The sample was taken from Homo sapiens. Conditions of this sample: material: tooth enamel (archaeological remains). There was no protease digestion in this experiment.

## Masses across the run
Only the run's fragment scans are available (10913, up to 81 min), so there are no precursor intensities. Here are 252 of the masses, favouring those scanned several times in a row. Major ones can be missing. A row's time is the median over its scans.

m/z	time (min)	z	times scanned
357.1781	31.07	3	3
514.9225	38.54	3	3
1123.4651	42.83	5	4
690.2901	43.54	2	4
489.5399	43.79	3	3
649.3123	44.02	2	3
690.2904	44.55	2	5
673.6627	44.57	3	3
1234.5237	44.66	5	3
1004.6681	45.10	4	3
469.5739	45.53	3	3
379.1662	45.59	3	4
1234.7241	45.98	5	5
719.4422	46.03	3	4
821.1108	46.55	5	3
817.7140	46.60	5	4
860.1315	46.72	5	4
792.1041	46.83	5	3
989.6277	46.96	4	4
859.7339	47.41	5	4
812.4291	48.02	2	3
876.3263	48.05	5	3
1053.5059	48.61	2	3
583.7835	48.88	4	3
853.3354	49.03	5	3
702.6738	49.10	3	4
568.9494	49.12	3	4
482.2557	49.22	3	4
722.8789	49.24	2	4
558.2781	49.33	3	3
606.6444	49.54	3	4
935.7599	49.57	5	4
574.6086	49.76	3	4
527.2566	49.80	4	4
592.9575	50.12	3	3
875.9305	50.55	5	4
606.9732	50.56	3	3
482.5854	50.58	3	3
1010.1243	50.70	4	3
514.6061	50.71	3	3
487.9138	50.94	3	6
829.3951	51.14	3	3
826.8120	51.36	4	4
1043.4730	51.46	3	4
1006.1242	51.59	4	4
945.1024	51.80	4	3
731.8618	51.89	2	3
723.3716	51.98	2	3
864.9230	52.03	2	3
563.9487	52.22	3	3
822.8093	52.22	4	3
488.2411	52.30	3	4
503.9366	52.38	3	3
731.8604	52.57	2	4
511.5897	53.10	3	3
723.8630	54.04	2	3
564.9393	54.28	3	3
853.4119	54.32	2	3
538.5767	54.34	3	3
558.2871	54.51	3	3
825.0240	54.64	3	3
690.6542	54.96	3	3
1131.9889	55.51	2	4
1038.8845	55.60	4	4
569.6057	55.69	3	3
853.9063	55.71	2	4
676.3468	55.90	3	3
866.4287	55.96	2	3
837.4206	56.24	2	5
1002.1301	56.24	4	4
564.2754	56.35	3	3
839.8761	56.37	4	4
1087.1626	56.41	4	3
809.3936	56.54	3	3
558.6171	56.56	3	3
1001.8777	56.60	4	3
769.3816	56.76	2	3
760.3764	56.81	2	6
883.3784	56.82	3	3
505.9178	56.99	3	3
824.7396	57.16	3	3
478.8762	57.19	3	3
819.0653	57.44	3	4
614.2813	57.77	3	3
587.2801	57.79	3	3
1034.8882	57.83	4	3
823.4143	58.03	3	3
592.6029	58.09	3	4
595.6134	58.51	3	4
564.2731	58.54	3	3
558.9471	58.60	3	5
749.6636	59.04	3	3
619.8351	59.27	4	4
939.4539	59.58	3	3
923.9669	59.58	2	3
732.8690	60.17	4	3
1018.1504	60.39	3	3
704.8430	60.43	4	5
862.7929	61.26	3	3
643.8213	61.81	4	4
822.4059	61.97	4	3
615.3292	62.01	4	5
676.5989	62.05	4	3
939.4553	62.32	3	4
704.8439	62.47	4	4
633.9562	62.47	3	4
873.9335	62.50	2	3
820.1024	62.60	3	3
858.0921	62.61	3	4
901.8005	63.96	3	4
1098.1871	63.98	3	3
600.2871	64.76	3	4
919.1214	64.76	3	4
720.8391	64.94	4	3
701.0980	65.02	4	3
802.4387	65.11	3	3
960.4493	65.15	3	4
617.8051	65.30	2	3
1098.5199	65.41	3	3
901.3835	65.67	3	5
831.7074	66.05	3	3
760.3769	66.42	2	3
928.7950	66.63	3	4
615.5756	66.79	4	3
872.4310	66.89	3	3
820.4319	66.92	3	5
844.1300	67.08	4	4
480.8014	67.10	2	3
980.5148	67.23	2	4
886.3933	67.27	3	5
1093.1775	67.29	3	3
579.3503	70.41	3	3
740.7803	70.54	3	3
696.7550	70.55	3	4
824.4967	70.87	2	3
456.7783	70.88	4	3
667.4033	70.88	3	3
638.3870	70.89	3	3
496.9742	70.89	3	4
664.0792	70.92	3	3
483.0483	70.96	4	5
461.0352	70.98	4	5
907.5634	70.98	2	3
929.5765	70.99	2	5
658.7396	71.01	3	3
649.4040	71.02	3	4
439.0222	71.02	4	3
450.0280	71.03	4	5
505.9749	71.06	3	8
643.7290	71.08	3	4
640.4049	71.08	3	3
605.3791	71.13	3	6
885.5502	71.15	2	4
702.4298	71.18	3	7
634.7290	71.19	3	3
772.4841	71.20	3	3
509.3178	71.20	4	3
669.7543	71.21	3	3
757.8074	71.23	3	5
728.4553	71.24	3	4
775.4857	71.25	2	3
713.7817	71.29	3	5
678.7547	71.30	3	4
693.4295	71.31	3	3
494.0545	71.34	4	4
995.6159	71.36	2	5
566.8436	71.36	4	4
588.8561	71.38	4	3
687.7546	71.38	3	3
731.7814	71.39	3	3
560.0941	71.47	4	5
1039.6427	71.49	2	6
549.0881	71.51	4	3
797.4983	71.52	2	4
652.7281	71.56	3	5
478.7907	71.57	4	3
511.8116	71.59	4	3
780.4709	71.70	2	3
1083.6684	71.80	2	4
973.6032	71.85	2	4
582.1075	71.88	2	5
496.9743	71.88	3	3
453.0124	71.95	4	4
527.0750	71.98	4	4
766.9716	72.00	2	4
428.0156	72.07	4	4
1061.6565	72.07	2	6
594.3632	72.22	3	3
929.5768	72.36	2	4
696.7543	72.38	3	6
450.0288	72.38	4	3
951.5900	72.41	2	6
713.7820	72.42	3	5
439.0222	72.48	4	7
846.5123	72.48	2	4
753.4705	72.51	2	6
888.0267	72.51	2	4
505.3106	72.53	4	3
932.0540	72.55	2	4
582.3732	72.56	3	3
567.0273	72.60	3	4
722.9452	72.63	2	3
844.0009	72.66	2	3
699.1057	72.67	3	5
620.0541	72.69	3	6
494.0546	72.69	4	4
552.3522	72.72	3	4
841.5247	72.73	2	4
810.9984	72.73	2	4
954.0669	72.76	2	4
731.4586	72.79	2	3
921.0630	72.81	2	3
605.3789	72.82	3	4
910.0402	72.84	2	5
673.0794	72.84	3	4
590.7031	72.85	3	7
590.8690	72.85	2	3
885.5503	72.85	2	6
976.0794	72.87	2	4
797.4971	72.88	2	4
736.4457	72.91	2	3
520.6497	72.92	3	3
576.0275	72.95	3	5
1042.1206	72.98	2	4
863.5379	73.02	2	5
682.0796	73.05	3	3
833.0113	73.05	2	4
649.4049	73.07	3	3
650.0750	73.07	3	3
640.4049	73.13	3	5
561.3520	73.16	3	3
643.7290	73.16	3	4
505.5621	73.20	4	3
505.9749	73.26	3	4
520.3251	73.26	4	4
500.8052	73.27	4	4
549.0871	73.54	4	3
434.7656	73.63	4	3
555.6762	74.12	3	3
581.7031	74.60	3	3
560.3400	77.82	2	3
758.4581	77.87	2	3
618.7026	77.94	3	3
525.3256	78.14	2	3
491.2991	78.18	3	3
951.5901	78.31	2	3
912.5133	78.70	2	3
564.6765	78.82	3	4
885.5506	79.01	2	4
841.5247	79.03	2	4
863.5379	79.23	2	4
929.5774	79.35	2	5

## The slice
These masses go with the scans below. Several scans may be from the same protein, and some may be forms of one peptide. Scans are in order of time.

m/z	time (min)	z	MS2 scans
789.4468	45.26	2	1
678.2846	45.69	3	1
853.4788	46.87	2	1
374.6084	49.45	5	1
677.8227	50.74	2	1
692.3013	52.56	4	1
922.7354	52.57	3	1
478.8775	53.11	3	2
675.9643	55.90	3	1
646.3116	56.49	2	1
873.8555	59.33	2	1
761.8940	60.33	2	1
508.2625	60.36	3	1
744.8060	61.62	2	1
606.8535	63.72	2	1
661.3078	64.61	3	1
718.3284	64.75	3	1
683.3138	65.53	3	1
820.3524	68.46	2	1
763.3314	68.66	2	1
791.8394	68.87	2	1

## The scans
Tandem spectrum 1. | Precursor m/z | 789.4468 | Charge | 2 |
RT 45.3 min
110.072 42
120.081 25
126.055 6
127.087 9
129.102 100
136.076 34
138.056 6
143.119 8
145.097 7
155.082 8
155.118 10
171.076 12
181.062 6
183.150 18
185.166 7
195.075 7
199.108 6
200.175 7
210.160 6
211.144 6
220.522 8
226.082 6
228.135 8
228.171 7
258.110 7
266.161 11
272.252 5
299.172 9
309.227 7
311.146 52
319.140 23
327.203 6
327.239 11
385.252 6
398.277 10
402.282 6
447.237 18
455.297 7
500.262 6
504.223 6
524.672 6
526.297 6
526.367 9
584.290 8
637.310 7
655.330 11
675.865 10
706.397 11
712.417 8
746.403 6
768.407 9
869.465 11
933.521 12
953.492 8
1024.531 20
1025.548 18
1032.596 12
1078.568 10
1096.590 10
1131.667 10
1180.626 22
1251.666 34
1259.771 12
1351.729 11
Matches:
1. KVVAGVANALAHKYH, 99%
Source protein: Hemoglobin subunit beta (HBB, P68871) (or a close relative)
Assigned peaks:
Imm-H: 110.072
y12+: 1251.666
Imm-Y: 136.076
y2+: 319.140
y11+: 1180.626
y9+: 1024.531
y3+: 447.237
b13+: 1259.771
b3+: 327.239
y5+: 655.330
b12+: 1131.667
b4+: 398.277
y13++: 675.865
internal-NAL: 299.172
y6+: 768.407
y8+: 953.492
y4+: 584.290
internal-VAG: 228.135
a2+: 200.175
b3-H2O+: 309.227
b2+: 228.171
b5+: 455.297
b2-NH3+: 211.144
b2-H2O+: 210.160
internal-AHKY: 500.262
internal-VVAG: 327.203

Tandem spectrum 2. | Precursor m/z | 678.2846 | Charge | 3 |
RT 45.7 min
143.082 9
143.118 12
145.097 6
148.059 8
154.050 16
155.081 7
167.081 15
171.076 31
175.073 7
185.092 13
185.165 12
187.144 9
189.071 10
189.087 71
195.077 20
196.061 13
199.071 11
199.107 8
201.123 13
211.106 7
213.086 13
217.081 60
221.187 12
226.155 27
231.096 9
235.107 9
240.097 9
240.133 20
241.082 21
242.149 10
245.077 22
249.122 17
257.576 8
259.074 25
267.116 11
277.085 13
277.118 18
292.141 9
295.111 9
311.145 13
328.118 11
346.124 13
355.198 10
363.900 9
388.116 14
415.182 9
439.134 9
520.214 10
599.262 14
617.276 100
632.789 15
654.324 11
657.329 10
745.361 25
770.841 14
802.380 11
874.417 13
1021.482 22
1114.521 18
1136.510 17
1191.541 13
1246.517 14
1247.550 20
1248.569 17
Matches:
1. SEEM[Oxidation]FEQDFEKPKEED, 99%
Source protein: Enamelin (ENAM, Q9NRM1)
Assigned peaks:
y5+: 617.276
a2+: 189.087
b2+: 217.081
internal-KP: 226.155
internal-EM[Oxidation]-H2O: 259.074
y8+: 1021.482
y2-H2O+: 245.077
y10-NH3+: 1247.550
internal-FE: 277.118
y9+: 1136.510
internal-FE-CO: 249.122
y10++: 632.789
y12++: 770.841
y5-H2O+: 599.262
b3+: 346.124
y7+: 874.417
internal-EM[Oxidation]: 277.085
b3-H2O+: 328.118
b2-H2O+: 199.071
internal-M[Oxidation]F-CO: 267.116
internal-EKP: 355.198
internal-M[Oxidation]F: 295.111

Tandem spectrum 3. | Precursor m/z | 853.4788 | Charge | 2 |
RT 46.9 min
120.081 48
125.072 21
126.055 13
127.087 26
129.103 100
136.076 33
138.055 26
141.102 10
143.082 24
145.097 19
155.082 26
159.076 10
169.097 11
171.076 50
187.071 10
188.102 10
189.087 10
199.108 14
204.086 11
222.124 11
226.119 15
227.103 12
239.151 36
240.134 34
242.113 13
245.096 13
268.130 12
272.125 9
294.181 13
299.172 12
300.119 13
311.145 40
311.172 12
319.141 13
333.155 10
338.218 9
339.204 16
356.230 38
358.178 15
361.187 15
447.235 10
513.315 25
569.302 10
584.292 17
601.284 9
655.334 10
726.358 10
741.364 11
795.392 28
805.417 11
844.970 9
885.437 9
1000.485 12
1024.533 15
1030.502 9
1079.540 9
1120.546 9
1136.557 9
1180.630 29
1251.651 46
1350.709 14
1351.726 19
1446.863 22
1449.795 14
Relative to scan 1, this peptide measures about 128.06 Da heavier. Shared peaks include that scan's y2+, y3+, y4+, y5+, y9+, y11+ and y12+. Shifted by that mass: scan 1's b2+ to 356.230 (b3+ here).
Matches:
1. QKVVAGVANALAHKYH, 99%
Source protein: Hemoglobin subunit beta (HBB, P68871) (or a close relative)
Assigned peaks:
y12+: 1251.651
b3+: 356.230
b2-H2O+: 239.151
b2-NH3+: 240.134
Imm-Y: 136.076
y11+: 1180.630
y4+: 584.292
b3-NH3+: 339.204
y9+: 1024.533
y14+: 1449.795
y13+: 1350.709
y2+: 319.141
internal-NAL: 299.172
y3+: 447.235
y5+: 655.334
p-NH3++: 844.970
b3-H2O+: 338.218

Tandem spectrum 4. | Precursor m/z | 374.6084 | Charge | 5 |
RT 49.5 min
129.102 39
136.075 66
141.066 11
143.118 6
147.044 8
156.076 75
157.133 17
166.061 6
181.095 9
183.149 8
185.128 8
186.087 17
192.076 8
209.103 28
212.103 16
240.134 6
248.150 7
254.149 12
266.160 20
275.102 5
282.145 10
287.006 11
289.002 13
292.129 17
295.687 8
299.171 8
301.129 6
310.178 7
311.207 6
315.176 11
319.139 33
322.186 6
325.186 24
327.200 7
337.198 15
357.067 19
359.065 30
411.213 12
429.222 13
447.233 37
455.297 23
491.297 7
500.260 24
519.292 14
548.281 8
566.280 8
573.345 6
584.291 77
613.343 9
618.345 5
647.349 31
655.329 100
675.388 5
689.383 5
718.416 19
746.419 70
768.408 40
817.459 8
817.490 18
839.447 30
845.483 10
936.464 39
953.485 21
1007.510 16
Against scan 3, this peptide measures about 163.06 Da heavier. The peaks in common include that scan's y2+, y3+, y4+ and y5+. Moved by the same mass: that scan's b3+ to 519.292 (b4+ here).
Matches:
1. YQKVVAGVANALAHKYH, 99%
Source protein: Hemoglobin subunit beta (HBB, P68871) (or a close relative)
Assigned peaks:
y5+: 655.329
y4+: 584.291
y1+: 156.076
b7+: 746.419
Imm-Y: 136.075
y6+: 768.408
y8-NH3+: 936.464
y3+: 447.233
y2+: 319.139
y7+: 839.447
internal-AH: 209.103
internal-AHKY: 500.260
internal-QKVV: 455.297
y8+: 953.485
internal-HK: 266.160
a8+: 817.490
internal-AL-CO: 157.133
internal-AN: 186.087
b2+: 292.129
y9-NH3+: 1007.510
internal-AHK: 337.198
b4+: 519.292
y3-H2O+: 429.222
b8+: 845.483
y4-H2O+: 566.280
internal-AL: 185.128
internal-NAL: 299.171
a4+: 491.297
internal-VVAG: 327.200
y2-H2O+: 301.129
internal-LAH: 322.186
b2-NH3+: 275.102

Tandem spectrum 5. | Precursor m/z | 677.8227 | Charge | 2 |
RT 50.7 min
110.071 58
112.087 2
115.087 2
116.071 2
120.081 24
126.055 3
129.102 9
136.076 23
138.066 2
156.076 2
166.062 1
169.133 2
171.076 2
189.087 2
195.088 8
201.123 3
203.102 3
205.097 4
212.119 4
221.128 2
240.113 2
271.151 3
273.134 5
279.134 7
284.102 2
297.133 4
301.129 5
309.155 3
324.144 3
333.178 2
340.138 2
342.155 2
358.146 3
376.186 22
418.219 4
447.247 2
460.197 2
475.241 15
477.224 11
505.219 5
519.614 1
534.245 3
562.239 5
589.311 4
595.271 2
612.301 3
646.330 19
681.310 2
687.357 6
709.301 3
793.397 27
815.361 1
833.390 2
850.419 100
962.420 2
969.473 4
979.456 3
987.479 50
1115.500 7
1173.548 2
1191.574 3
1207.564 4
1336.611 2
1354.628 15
Matches:
1. FGYHGFGGRPPY, 99%
Source protein: Enamelin (ENAM, Q9NRM1)
Assigned peaks:
y8+: 850.419
Imm-H: 110.071
y9+: 987.479
y7+: 793.397
Imm-F: 120.081
Imm-Y: 136.076
y3+: 376.186
y6+: 646.330
p+: 1354.628
a4+: 477.224
internal-HG: 195.088
y2+: 279.134
b4+: 505.219
internal-YH-CO: 273.134
b5+: 562.239
internal-YH: 301.129
y11+: 1207.564
internal-FGGR: 418.219
b2+: 205.097
y5+: 589.311
a5+: 534.245
internal-GGR: 271.151
b6+: 709.301
b9+: 979.456
b9-NH3+: 962.420
a6+: 681.310
b11+: 1173.548
internal-HGF: 342.155
y8-NH3+: 833.390
Imm-R-NH3: 112.087

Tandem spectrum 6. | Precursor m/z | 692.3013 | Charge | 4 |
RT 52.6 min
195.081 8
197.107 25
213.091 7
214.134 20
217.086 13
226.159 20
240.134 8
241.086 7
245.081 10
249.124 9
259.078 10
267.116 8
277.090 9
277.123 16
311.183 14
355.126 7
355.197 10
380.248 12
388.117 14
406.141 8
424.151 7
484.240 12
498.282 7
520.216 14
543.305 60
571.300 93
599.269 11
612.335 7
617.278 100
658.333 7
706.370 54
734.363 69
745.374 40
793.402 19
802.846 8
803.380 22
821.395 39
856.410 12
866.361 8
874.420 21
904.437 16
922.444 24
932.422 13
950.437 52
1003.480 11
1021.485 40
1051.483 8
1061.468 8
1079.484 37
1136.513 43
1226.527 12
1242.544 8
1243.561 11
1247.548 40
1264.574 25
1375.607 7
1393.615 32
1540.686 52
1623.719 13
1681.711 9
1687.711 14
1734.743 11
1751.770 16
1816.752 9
Relative to scan 2, this peptide measures about 733.34 Da heavier. The peaks in common include scan 2's y5+, y7+, y8+ and y9+. Moved by the same mass: scan 2's b2+ to 950.437 (b8+ here), b3+ to 1079.484 (b9+ here).
Matches:
1. GRPPYYSEEM[Oxidation]FEQDFEKPKEED, 99%
Source protein: Enamelin (ENAM, Q9NRM1)
Assigned peaks:
y5+: 617.278
b5+: 571.300
b6+: 734.363
a5+: 543.305
a6+: 706.370
b8+: 950.437
y12+: 1540.686
y9+: 1136.513
y10-NH3+: 1247.548
y6+: 745.374
y8+: 1021.485
b7+: 821.395
b9+: 1079.484
y11+: 1393.615
y10+: 1264.574
a8+: 922.444
b7-H2O+: 803.380
y7+: 874.420
a7+: 793.402
y13+: 1687.711
b3+: 311.183
y13-CH4SO+: 1623.719
b8-H2O+: 932.422
b10+: 1226.527
y7-H2O+: 856.410
internal-PKEE: 484.240
b20-H2O++: 1243.561
y5-H2O+: 599.269
y8-H2O+: 1003.480
internal-EKP: 355.197
y2-H2O+: 245.081
y14+: 1816.752
b14-CH4SO+: 1681.711
a9+: 1051.483
b9-H2O+: 1061.468
y11-H2O+: 1375.607

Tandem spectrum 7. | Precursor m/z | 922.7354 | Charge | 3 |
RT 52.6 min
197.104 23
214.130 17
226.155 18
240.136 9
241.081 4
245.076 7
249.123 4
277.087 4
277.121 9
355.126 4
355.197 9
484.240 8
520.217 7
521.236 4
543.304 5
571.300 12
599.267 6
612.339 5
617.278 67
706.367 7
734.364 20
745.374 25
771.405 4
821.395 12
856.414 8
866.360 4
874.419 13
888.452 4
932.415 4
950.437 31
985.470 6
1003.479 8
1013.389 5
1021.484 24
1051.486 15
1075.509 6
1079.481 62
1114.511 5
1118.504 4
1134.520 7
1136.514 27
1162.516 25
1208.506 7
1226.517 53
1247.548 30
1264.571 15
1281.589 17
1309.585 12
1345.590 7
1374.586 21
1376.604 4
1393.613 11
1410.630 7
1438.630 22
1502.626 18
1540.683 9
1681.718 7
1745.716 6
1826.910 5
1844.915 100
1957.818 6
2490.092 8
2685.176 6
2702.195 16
Same neutral mass as scan 6, in a different charge state and at about the same time. Shared peaks include scan 6's y5+, y6+, y7+, y8+, y9+, y10+, y11+ and y12+.
Matches:
1. GRPPYYSEEM[Oxidation]FEQDFEKPKEED, 99%
Source protein: Enamelin (ENAM, Q9NRM1)
Assigned peaks:
y5+: 617.278
b9+: 1079.481
b10+: 1226.517
b8+: 950.437
y10-NH3+: 1247.548
y9+: 1136.514
y6+: 745.374
b10-CH4SO+: 1162.516
y8+: 1021.484
b2-NH3+: 197.104
b12-CH4SO+: 1438.630
b6+: 734.364
b12+: 1502.626
internal-KP: 226.155
b2+: 214.130
y10+: 1264.571
a9+: 1051.486
y7+: 874.419
b11-CH4SO+: 1309.585
b7+: 821.395
b5+: 571.300
y11+: 1393.613
y12+: 1540.683
internal-FE: 277.121
internal-EKP: 355.197
y7-H2O+: 856.414
internal-PKEE: 484.240
y8-H2O+: 1003.479
y2-H2O+: 245.076
b14-CH4SO+: 1681.718
a6+: 706.367
b10-H2O+: 1208.506
b16-CH4SO+: 1957.818
y5-H2O+: 599.267
b14+: 1745.716
a5+: 543.304
y9-H2O+: 1118.504
internal-FE-CO: 249.123
internal-PPYY: 521.236
internal-EM[Oxidation]: 277.087

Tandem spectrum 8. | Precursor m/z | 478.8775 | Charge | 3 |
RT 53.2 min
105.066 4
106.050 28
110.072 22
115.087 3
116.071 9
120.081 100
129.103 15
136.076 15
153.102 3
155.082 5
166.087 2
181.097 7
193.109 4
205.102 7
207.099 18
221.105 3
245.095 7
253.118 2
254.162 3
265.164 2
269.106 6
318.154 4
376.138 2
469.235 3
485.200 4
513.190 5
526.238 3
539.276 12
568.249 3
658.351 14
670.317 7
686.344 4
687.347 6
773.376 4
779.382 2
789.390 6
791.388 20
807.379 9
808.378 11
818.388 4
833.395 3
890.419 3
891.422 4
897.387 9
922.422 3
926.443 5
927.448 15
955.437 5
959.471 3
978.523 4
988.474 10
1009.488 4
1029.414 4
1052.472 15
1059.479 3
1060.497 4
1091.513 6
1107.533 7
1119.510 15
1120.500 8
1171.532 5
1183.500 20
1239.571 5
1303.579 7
Matches:
1. M[Oxidation]PMHMPRMPGFS, 85%
2. MPM[Oxidation]HMPRMPGFS, 10%
The doubt is over which residue is modified.
Source protein: Enamelin (ENAM, Q9NRM1)
Assigned peaks under the best match:
Imm-F: 120.081
y1+: 106.050
Imm-H: 110.072
y7+: 791.388
internal-PRMPG: 539.276
b7+: 897.387
b2+: 245.095
b2-CH4SO+: 181.097
b4+: 513.190
a4+: 485.200
internal-PRMPGF: 686.344
y7-H2O+: 773.376
y8+: 922.422
y9+: 1059.479
b7-CH4SO+: 833.395
b3+: 376.138
y2+: 253.118

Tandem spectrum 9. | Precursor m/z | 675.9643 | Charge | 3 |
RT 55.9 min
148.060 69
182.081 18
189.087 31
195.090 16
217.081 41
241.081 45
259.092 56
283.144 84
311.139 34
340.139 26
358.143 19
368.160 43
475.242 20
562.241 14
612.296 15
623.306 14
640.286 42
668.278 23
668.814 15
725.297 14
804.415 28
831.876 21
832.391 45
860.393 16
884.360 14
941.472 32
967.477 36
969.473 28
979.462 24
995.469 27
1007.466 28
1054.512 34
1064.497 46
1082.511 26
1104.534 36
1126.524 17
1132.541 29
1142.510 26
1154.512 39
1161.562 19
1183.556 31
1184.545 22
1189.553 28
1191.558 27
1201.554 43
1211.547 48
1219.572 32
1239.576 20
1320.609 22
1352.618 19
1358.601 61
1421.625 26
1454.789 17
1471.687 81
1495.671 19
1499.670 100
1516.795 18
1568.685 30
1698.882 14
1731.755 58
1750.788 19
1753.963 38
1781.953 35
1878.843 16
Matches:
1. YFGYHGFGGRPPYYSEE, 99%
Source protein: Enamelin (ENAM, Q9NRM1)
Assigned peaks:
b13+: 1499.670
a2+: 283.144
a13+: 1471.687
y1+: 148.060
y12+: 1358.601
b15-H2O+: 1731.755
y2-H2O+: 259.092
b3+: 368.160
a5+: 640.286
y10+: 1154.512
b2+: 311.139
b10+: 1142.510
b5+: 668.278
b14++: 831.876
b11+: 1239.576
y13+: 1495.671
b16+: 1878.843
b12++: 668.814
b6+: 725.297
y7+: 884.360

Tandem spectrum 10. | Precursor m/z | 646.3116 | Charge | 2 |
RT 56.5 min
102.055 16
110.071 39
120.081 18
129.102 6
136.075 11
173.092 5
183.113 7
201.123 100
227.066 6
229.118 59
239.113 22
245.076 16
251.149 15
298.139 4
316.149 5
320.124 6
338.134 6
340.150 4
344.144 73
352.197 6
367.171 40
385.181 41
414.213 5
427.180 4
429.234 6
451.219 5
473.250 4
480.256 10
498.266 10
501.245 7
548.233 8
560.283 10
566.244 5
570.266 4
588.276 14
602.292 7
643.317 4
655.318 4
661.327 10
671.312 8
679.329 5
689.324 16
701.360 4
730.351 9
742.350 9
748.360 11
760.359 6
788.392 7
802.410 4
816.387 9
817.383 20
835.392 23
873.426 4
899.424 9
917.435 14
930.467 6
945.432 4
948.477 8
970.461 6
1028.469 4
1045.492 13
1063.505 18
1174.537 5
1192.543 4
Matches:
1. VEDLSSYLHTAG, 99%
Source protein: Collagen alpha-1(XVII) chain (COL17A1, Q9UMD9)
Assigned peaks:
a2+: 201.123
b3+: 344.144
b2+: 229.118
y4+: 385.181
y4-H2O+: 367.171
Imm-H: 110.071
y8+: 835.392
internal-HT: 239.113
y8-H2O+: 817.383
y10+: 1063.505
Imm-E: 102.055
internal-ED: 245.076
internal-LH: 251.149
y10-H2O+: 1045.492
Imm-Y: 136.075
y7+: 748.360
y6+: 661.327
y5-H2O+: 480.256
y5+: 498.266
y7-H2O+: 730.351
y9+: 948.477
internal-SYLH: 501.245
internal-SSY-H2O: 320.124
internal-ED-H2O: 227.066
y9-H2O+: 930.467
internal-SSY: 338.134
internal-LHT: 352.197
internal-TA: 173.092
internal-YLH: 414.213
y11-H2O+: 1174.537
a3+: 316.149
internal-LSSY: 451.219
y6-H2O+: 643.317
y11+: 1192.543

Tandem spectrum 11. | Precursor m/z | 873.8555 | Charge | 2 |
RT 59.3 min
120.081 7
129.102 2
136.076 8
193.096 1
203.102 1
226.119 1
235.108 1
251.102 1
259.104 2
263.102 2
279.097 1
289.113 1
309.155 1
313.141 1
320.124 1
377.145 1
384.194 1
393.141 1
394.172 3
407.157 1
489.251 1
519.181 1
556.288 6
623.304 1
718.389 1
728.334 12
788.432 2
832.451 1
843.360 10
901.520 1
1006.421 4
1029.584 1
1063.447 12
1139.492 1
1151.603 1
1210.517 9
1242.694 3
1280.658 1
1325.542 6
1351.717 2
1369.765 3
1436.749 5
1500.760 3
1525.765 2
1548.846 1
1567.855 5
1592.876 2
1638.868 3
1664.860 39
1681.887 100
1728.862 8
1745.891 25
Matches:
1. SGGGYDFGYDGDFYRA, 99%
Source protein: Collagen alpha-2(I) chain (COL1A2, P08123)
Assigned peaks:
y9+: 1063.447
y6+: 728.334
y7+: 843.360
y10+: 1210.517
Imm-Y: 136.076
Imm-F: 120.081
y4+: 556.288
y11+: 1325.542
y8+: 1006.421
b4+: 259.104
internal-DFG: 320.124
internal-GGYD: 393.141
b6-H2O+: 519.181

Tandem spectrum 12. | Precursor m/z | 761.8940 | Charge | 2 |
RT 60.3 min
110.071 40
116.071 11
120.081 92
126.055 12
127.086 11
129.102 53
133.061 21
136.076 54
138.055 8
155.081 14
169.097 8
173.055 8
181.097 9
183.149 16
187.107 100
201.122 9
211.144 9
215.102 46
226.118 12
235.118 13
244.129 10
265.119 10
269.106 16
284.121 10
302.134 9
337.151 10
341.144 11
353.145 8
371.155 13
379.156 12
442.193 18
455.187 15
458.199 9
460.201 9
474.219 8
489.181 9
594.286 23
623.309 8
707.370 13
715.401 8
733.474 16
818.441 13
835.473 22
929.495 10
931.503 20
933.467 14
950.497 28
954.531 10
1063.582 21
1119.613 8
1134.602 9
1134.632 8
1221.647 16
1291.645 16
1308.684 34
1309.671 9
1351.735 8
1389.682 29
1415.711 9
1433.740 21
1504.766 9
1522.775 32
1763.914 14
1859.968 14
Matches:
1. DVSSALDKLKEFGN, 99%
Source protein: Apolipoprotein C-I (APOC1, P02654)
Assigned peaks:
a2+: 187.107
Imm-F: 120.081
b2+: 215.102
y12+: 1308.684
p+: 1522.775
y8+: 950.497
y5+: 594.286
y7+: 835.473
y1+: 133.061
y9+: 1063.582
b5-H2O+: 442.193
y11+: 1221.647
y12-NH3+: 1291.645
y8-NH3+: 933.467
y7-NH3+: 818.441
b4-H2O+: 371.155
y6+: 707.370
y3+: 337.151
b3-H2O+: 284.121
b9+: 929.495
internal-DK: 244.129
b3+: 302.134
b5+: 460.201
y10+: 1134.602
y2-NH3+: 173.055

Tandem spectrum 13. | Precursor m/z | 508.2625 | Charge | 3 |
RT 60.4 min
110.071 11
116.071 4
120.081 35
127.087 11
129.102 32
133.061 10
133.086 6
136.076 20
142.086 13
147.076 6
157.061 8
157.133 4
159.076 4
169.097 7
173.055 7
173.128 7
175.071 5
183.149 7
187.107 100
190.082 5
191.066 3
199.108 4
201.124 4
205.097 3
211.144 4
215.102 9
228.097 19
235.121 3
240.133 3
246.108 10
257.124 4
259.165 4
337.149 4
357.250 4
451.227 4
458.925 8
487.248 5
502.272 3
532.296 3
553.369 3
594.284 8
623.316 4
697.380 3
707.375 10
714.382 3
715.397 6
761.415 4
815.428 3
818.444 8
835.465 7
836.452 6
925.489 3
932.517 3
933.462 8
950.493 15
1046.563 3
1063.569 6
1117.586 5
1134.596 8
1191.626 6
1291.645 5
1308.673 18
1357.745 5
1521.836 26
The same neutral mass as scan 12, at another charge and at about the same time. The peaks in common include scan 12's y3+, y5+, y6+, y7+, y8+, y9+, y10+ and y12+.
Matches:
1. DVSSALDKLKEFGN, 99%
Source protein: Apolipoprotein C-I (APOC1, P02654)
Assigned peaks:
a2+: 187.107
Imm-F: 120.081
internal-SSA-H2O: 228.097
y12+: 1308.673
y8+: 950.493
internal-SSA: 246.108
y6+: 707.375
y1+: 133.061
b2+: 215.102
internal-SS-H2O: 157.061
y7-NH3+: 818.444
y5+: 594.284
y8-NH3+: 933.462
y10+: 1134.596
y2-NH3+: 173.055
y7+: 835.465
internal-SS-CO: 147.076
y9+: 1063.569
internal-SS: 175.071
y12-NH3+: 1291.645
y2+: 190.082
y10-NH3+: 1117.586
y3+: 337.149
internal-SA: 159.076
y9++: 532.296
internal-FG: 205.097
y9-NH3+: 1046.563

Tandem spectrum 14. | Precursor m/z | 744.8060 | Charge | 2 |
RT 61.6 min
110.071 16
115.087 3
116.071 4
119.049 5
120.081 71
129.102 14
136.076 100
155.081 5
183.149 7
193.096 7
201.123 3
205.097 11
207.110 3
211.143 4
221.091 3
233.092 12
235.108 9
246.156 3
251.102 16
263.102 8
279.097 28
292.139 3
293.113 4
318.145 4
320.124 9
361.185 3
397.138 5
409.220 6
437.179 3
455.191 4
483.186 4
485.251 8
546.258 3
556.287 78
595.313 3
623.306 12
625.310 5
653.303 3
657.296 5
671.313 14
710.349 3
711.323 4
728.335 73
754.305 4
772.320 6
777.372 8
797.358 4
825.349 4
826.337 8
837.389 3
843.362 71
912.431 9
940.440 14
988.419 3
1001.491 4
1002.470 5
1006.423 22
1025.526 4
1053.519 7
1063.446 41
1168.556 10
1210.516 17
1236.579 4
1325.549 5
Compared with scan 11, this peptide measures about 258.10 Da lighter. Shared peaks include that scan's y4+, y6+, y7+, y8+, y9+, y10+ and y11+.
Matches:
1. YDFGYDGDFYRA, 99%
Source protein: Collagen alpha-2(I) chain (COL1A2, P08123)
Assigned peaks:
Imm-Y: 136.076
y4+: 556.287
y6+: 728.335
Imm-F: 120.081
y7+: 843.362
y9+: 1063.446
b2+: 279.097
y8+: 1006.423
y10+: 1210.516
a2+: 251.102
y5+: 671.313
internal-FG: 205.097
internal-DFG: 320.124
internal-DF-CO: 235.108
y7-NH3+: 826.337
internal-DF: 263.102
internal-GY-CO: 193.096
y3+: 409.220
y11+: 1325.549
b4+: 483.186
y7-H2O+: 825.349
a4+: 455.191
internal-GY: 221.091
y2+: 246.156
y5-H2O+: 653.303
y8-H2O+: 988.419

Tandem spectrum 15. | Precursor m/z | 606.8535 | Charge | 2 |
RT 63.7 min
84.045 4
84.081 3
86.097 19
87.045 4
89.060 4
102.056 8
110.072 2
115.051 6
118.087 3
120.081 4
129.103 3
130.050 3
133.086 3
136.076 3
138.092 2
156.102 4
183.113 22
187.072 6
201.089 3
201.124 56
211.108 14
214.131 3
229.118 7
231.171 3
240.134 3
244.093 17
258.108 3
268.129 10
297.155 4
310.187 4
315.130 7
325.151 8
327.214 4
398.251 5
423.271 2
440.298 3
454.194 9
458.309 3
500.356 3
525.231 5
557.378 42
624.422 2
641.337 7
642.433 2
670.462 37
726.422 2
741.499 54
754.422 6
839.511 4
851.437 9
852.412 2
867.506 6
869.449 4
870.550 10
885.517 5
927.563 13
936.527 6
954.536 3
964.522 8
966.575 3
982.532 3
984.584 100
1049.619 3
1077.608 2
Matches:
1. EVGGEALGRLLV, 99%
Source protein: Hemoglobin subunit beta (HBB, P68871) (or a close relative)
Assigned peaks:
y10+: 984.584
a2+: 201.124
y7+: 741.499
y5+: 557.378
y6+: 670.462
Imm-L/I: 86.097
internal-GGE: 244.093
b2-H2O+: 211.108
y9+: 927.563
b3-H2O+: 268.129
b9-H2O+: 851.437
b5-H2O+: 454.194
a1+: 102.056
b4-H2O+: 325.151
b10-H2O+: 964.522
b2+: 229.118
internal-GGEA: 315.130
internal-GE: 187.072
internal-GG: 115.051
b6-H2O+: 525.231
internal-ALGR: 398.251
Imm-E-H2O: 84.045
b9+: 869.449
internal-LGR: 327.214
internal-EA: 201.089
y10-H2O+: 966.575
internal-GEA: 258.108
a10+: 954.536
y1+: 118.087
y2+: 231.171
internal-GR: 214.131
y4+: 500.356
b10+: 982.532
internal-LGRL: 440.298
b11-H2O+: 1077.608

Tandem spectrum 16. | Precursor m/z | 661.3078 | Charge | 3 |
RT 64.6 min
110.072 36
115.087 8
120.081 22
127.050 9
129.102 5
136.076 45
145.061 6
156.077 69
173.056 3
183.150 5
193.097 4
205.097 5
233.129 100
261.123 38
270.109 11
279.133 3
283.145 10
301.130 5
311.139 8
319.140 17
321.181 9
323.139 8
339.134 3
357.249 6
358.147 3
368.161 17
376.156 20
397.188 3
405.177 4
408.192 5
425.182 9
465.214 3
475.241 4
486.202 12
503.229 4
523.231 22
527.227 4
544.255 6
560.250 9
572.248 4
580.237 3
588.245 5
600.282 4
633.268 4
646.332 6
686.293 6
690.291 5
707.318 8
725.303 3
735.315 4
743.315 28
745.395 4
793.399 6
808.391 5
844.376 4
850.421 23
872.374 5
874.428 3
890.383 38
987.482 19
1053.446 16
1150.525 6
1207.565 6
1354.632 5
Compared with scan 5, the neutral mass is about 627.27 Da heavier. Recurring here: scan 5's y2+, y6+, y7+, y8+, y9+ and y11+.
Matches:
1. PYFGYFGYHGFGGRPPY, 99%
Source protein: Enamelin (ENAM, Q9NRM1)
Assigned peaks:
a2+: 233.129
Imm-Y: 136.076
b2+: 261.123
Imm-H: 110.072
y8+: 850.421
Imm-F: 120.081
y9+: 987.482
internal-YFG: 368.161
internal-GFGG: 319.140
internal-YF-CO: 283.145
internal-GYFG: 425.182
internal-YF: 311.139
y11+: 1207.565
y6+: 646.332
y7+: 793.399
y12+: 1354.632
internal-YH: 301.130
b3+: 408.192
internal-FG: 205.097
b4+: 465.214
y2+: 279.133

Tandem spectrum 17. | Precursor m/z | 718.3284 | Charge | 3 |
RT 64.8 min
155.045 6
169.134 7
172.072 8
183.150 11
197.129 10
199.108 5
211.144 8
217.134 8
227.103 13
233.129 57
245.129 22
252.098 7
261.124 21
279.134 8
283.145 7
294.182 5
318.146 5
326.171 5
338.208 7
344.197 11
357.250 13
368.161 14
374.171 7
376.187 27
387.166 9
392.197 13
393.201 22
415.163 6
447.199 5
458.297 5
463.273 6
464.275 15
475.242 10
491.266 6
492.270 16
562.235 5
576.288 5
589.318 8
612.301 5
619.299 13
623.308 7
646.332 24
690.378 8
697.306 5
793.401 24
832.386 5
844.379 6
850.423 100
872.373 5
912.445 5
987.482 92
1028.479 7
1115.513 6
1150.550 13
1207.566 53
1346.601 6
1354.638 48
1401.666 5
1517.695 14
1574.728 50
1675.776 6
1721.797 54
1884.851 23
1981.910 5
Relative to scan 16, the neutral mass is about 171.06 Da heavier. Recurring here: scan 16's y2+, y6+, y7+, y8+, y9+, y11+ and y12+.
Matches:
1. GNPYFGYFGYHGFGGRPPY, 99%
Source protein: Enamelin (ENAM, Q9NRM1)
Assigned peaks:
y8+: 850.423
y9+: 987.482
y15+: 1721.797
y11+: 1207.566
y14+: 1574.728
y12+: 1354.638
y3+: 376.187
y7+: 793.401
y6+: 646.332
y16+: 1884.851
y2-H2O+: 261.124
y13+: 1517.695
internal-YFG: 368.161
y10+: 1150.550
y2+: 279.134
b2+: 172.072
b3-NH3+: 252.098
b2-NH3+: 155.045
b4-NH3+: 415.163
y17+: 1981.910
b5-NH3+: 562.235

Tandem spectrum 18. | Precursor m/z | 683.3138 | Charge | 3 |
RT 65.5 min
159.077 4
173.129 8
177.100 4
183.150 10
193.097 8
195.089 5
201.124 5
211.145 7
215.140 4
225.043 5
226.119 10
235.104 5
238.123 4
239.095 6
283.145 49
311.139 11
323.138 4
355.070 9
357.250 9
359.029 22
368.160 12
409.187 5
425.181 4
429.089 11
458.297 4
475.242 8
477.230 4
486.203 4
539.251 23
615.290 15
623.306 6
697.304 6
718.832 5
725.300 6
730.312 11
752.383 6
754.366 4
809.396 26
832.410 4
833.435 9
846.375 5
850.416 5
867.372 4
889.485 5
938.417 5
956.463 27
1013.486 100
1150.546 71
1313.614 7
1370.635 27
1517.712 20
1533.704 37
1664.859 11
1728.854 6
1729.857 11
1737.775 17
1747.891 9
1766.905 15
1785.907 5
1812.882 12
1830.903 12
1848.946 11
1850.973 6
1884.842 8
Matches:
1. YFGYFGYHGFGGRPPYY, 90%
Source protein: Enamelin (ENAM, Q9NRM1)
Assigned peaks:
y9+: 1013.486
y10+: 1150.546
a2+: 283.145
y8+: 956.463
y12+: 1370.635
y7+: 809.396
y4+: 539.251
y13+: 1517.712
y15+: 1737.775
b3+: 368.160
b2+: 311.139
y16+: 1884.842
y11+: 1313.614
y6+: 752.383
internal-HG: 195.089
internal-GYFG: 425.181

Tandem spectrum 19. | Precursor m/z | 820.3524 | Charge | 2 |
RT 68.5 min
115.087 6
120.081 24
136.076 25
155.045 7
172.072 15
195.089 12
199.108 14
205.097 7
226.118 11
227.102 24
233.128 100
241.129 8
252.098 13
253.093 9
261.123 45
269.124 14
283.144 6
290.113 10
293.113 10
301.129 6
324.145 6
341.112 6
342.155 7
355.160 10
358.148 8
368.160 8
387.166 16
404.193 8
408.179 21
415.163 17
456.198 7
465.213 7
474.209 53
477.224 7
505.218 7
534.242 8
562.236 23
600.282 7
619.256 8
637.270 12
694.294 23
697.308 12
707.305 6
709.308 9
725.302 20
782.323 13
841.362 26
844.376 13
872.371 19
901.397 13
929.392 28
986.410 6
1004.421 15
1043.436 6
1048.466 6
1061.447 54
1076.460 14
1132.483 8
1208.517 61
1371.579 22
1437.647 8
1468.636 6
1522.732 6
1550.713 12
Relative to scan 17, the neutral mass is about 513.27 Da lighter. Recurring here: that scan's b2+. Shifted by that mass: that scan's y9+ to 474.209 (y5+ here), y10+ to 637.270 (y6+ here), y11+ to 694.294 (y7+ here), y12+ to 841.362 (y8+ here), y13+ to 1004.421 (y9+ here).
Matches:
1. GNPYFGYFGYHGFGG, 99%
Source protein: Enamelin (ENAM, Q9NRM1)
Assigned peaks:
internal-PY-CO: 233.128
y11+: 1208.517
y10+: 1061.447
y5+: 474.209
internal-PY: 261.123
y8+: 841.362
Imm-Y: 136.076
Imm-F: 120.081
y7+: 694.294
y12+: 1371.579
b4-NH3+: 415.163
y9+: 1004.421
b2+: 172.072
b3+: 269.124
b3-NH3+: 252.098
internal-HG: 195.089
y6+: 637.270
a3+: 241.129
internal-YFG: 368.160
internal-GYH: 358.148
b6-NH3+: 619.256
internal-FG: 205.097
internal-PYFG: 465.213
internal-FGYH: 505.218
internal-HGF: 342.155
b2-NH3+: 155.045
b9-NH3+: 986.410
y13+: 1468.636
internal-YH: 301.129

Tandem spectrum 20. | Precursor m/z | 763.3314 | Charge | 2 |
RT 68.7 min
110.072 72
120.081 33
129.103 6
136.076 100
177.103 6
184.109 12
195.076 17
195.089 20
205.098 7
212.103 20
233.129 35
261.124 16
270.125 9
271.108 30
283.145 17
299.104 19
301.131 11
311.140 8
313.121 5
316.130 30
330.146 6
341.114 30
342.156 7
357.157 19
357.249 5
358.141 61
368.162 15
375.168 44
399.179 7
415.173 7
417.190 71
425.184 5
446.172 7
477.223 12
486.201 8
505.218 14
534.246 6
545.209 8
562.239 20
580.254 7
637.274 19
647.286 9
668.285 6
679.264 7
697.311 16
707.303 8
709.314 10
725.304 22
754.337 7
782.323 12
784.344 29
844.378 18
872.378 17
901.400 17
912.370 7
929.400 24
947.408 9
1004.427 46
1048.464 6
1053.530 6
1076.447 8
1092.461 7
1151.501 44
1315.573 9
Matches:
1. NPYFGYFGYHGFG, 99%
Source protein: Enamelin (ENAM, Q9NRM1)
Assigned peaks:
Imm-Y: 136.076
Imm-H: 110.072
y4+: 417.190
b3-NH3+: 358.141
y9+: 1004.427
y10+: 1151.501
b3+: 375.168
internal-PY-CO: 233.129
Imm-F: 120.081
y7+: 784.344
b2+: 212.103
internal-HG: 195.089
y6+: 637.274
b3-H2O+: 357.157
internal-YF-CO: 283.145
b2-NH3+: 195.076
internal-PY: 261.124
internal-YFG: 368.162
internal-FGYH: 505.218
a2+: 184.109
internal-YH: 301.131
y8+: 947.408
internal-YF: 311.140
y5+: 580.254
internal-GYHG: 415.173
internal-HGF: 342.156
y4-H2O+: 399.179
y2-H2O+: 205.098
internal-GYFG: 425.184

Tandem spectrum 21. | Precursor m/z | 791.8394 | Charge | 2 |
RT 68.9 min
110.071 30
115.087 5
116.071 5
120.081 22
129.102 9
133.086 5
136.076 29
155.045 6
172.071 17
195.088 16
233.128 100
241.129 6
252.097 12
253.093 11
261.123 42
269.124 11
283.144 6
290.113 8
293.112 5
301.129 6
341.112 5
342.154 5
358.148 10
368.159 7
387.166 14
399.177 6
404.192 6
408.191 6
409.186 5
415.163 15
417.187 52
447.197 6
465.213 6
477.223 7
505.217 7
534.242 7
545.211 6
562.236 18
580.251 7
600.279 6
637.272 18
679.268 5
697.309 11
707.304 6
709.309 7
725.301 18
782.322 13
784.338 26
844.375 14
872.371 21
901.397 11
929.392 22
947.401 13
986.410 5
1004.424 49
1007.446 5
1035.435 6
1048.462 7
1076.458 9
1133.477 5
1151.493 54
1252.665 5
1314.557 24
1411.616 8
Compared with scan 20, the neutral mass is about 57.02 Da heavier. Recurring here: scan 20's y4+, y5+, y6+, y7+, y8+, y9+ and y10+. Moved by the same mass: scan 20's b2+ to 269.124 (b3+ here).
Matches:
1. GNPYFGYFGYHGFG, 99%
Source protein: Enamelin (ENAM, Q9NRM1)
Assigned peaks:
internal-PY-CO: 233.128
y10+: 1151.493
y4+: 417.187
y9+: 1004.424
internal-PY: 261.123
Imm-H: 110.071
Imm-Y: 136.076
y7+: 784.338
y11+: 1314.557
Imm-F: 120.081
y6+: 637.272
b2+: 172.071
internal-HG: 195.088
b4-NH3+: 415.163
y8+: 947.401
b3-NH3+: 252.097
b3+: 269.124
internal-GYH: 358.148
y12+: 1411.616
internal-YFG: 368.159
y5+: 580.251
internal-FGYH: 505.217
b2-NH3+: 155.045
a3+: 241.129
internal-PYF: 408.191
internal-PYFG: 465.213
internal-YH: 301.129
y4-H2O+: 399.177
b9-NH3+: 986.410
internal-HGF: 342.154

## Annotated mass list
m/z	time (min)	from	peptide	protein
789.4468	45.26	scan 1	KVVAGVANALAHKYH	HBB (or a close relative)
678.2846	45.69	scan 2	SEEM[Oxidation]FEQDFEKPKEED	ENAM
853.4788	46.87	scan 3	QKVVAGVANALAHKYH	HBB (or a close relative)
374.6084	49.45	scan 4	YQKVVAGVANALAHKYH	HBB (or a close relative)
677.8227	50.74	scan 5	FGYHGFGGRPPY	ENAM
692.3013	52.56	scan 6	GRPPYYSEEM[Oxidation]FEQDFEKPKEED	ENAM
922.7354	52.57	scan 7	GRPPYYSEEM[Oxidation]FEQDFEKPKEED	ENAM
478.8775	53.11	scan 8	M[Oxidation]PMHMPRMPGFS (site uncertain)	ENAM
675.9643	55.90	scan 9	YFGYHGFGGRPPYYSEE	ENAM
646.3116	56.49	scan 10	VEDLSSYLHTAG	COL17A1
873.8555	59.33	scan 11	SGGGYDFGYDGDFYRA	COL1A2
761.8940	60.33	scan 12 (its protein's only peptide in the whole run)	DVSSALDKLKEFGN	APOC1 (rests on one peptide)
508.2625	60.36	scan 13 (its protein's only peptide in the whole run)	DVSSALDKLKEFGN	APOC1 (rests on one peptide)
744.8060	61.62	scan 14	YDFGYDGDFYRA	COL1A2
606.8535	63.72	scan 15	EVGGEALGRLLV	HBB (or a close relative)
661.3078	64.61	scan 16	PYFGYFGYHGFGGRPPY	ENAM
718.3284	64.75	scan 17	GNPYFGYFGYHGFGGRPPY	ENAM
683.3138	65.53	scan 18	YFGYFGYHGFGGRPPYY	ENAM
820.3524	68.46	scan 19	GNPYFGYFGYHGFGG	ENAM
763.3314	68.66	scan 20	NPYFGYFGYHGFG	ENAM
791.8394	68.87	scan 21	GNPYFGYFGYHGFG	ENAM

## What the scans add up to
- Scans 1, 3, 4 and 15: 4 peptides of Hemoglobin subunit beta (HBB, P68871). These scans cover residues 23-34 and 131-147 of its 147 residues. 3 of the peptides could also come from a close relative.
- Scans 2, 5, 6, 7, 8, 9, 16, 17, 18, 19, 20 and 21: 11 peptides of Enamelin (ENAM, Q9NRM1). These scans cover residues 40-51 and 196-231 of its 1142 residues.
- Scans 11 and 14: 2 peptides of Collagen alpha-2(I) chain (COL1A2, P08123). These scans cover residues 1104-1119 of its 1366 residues.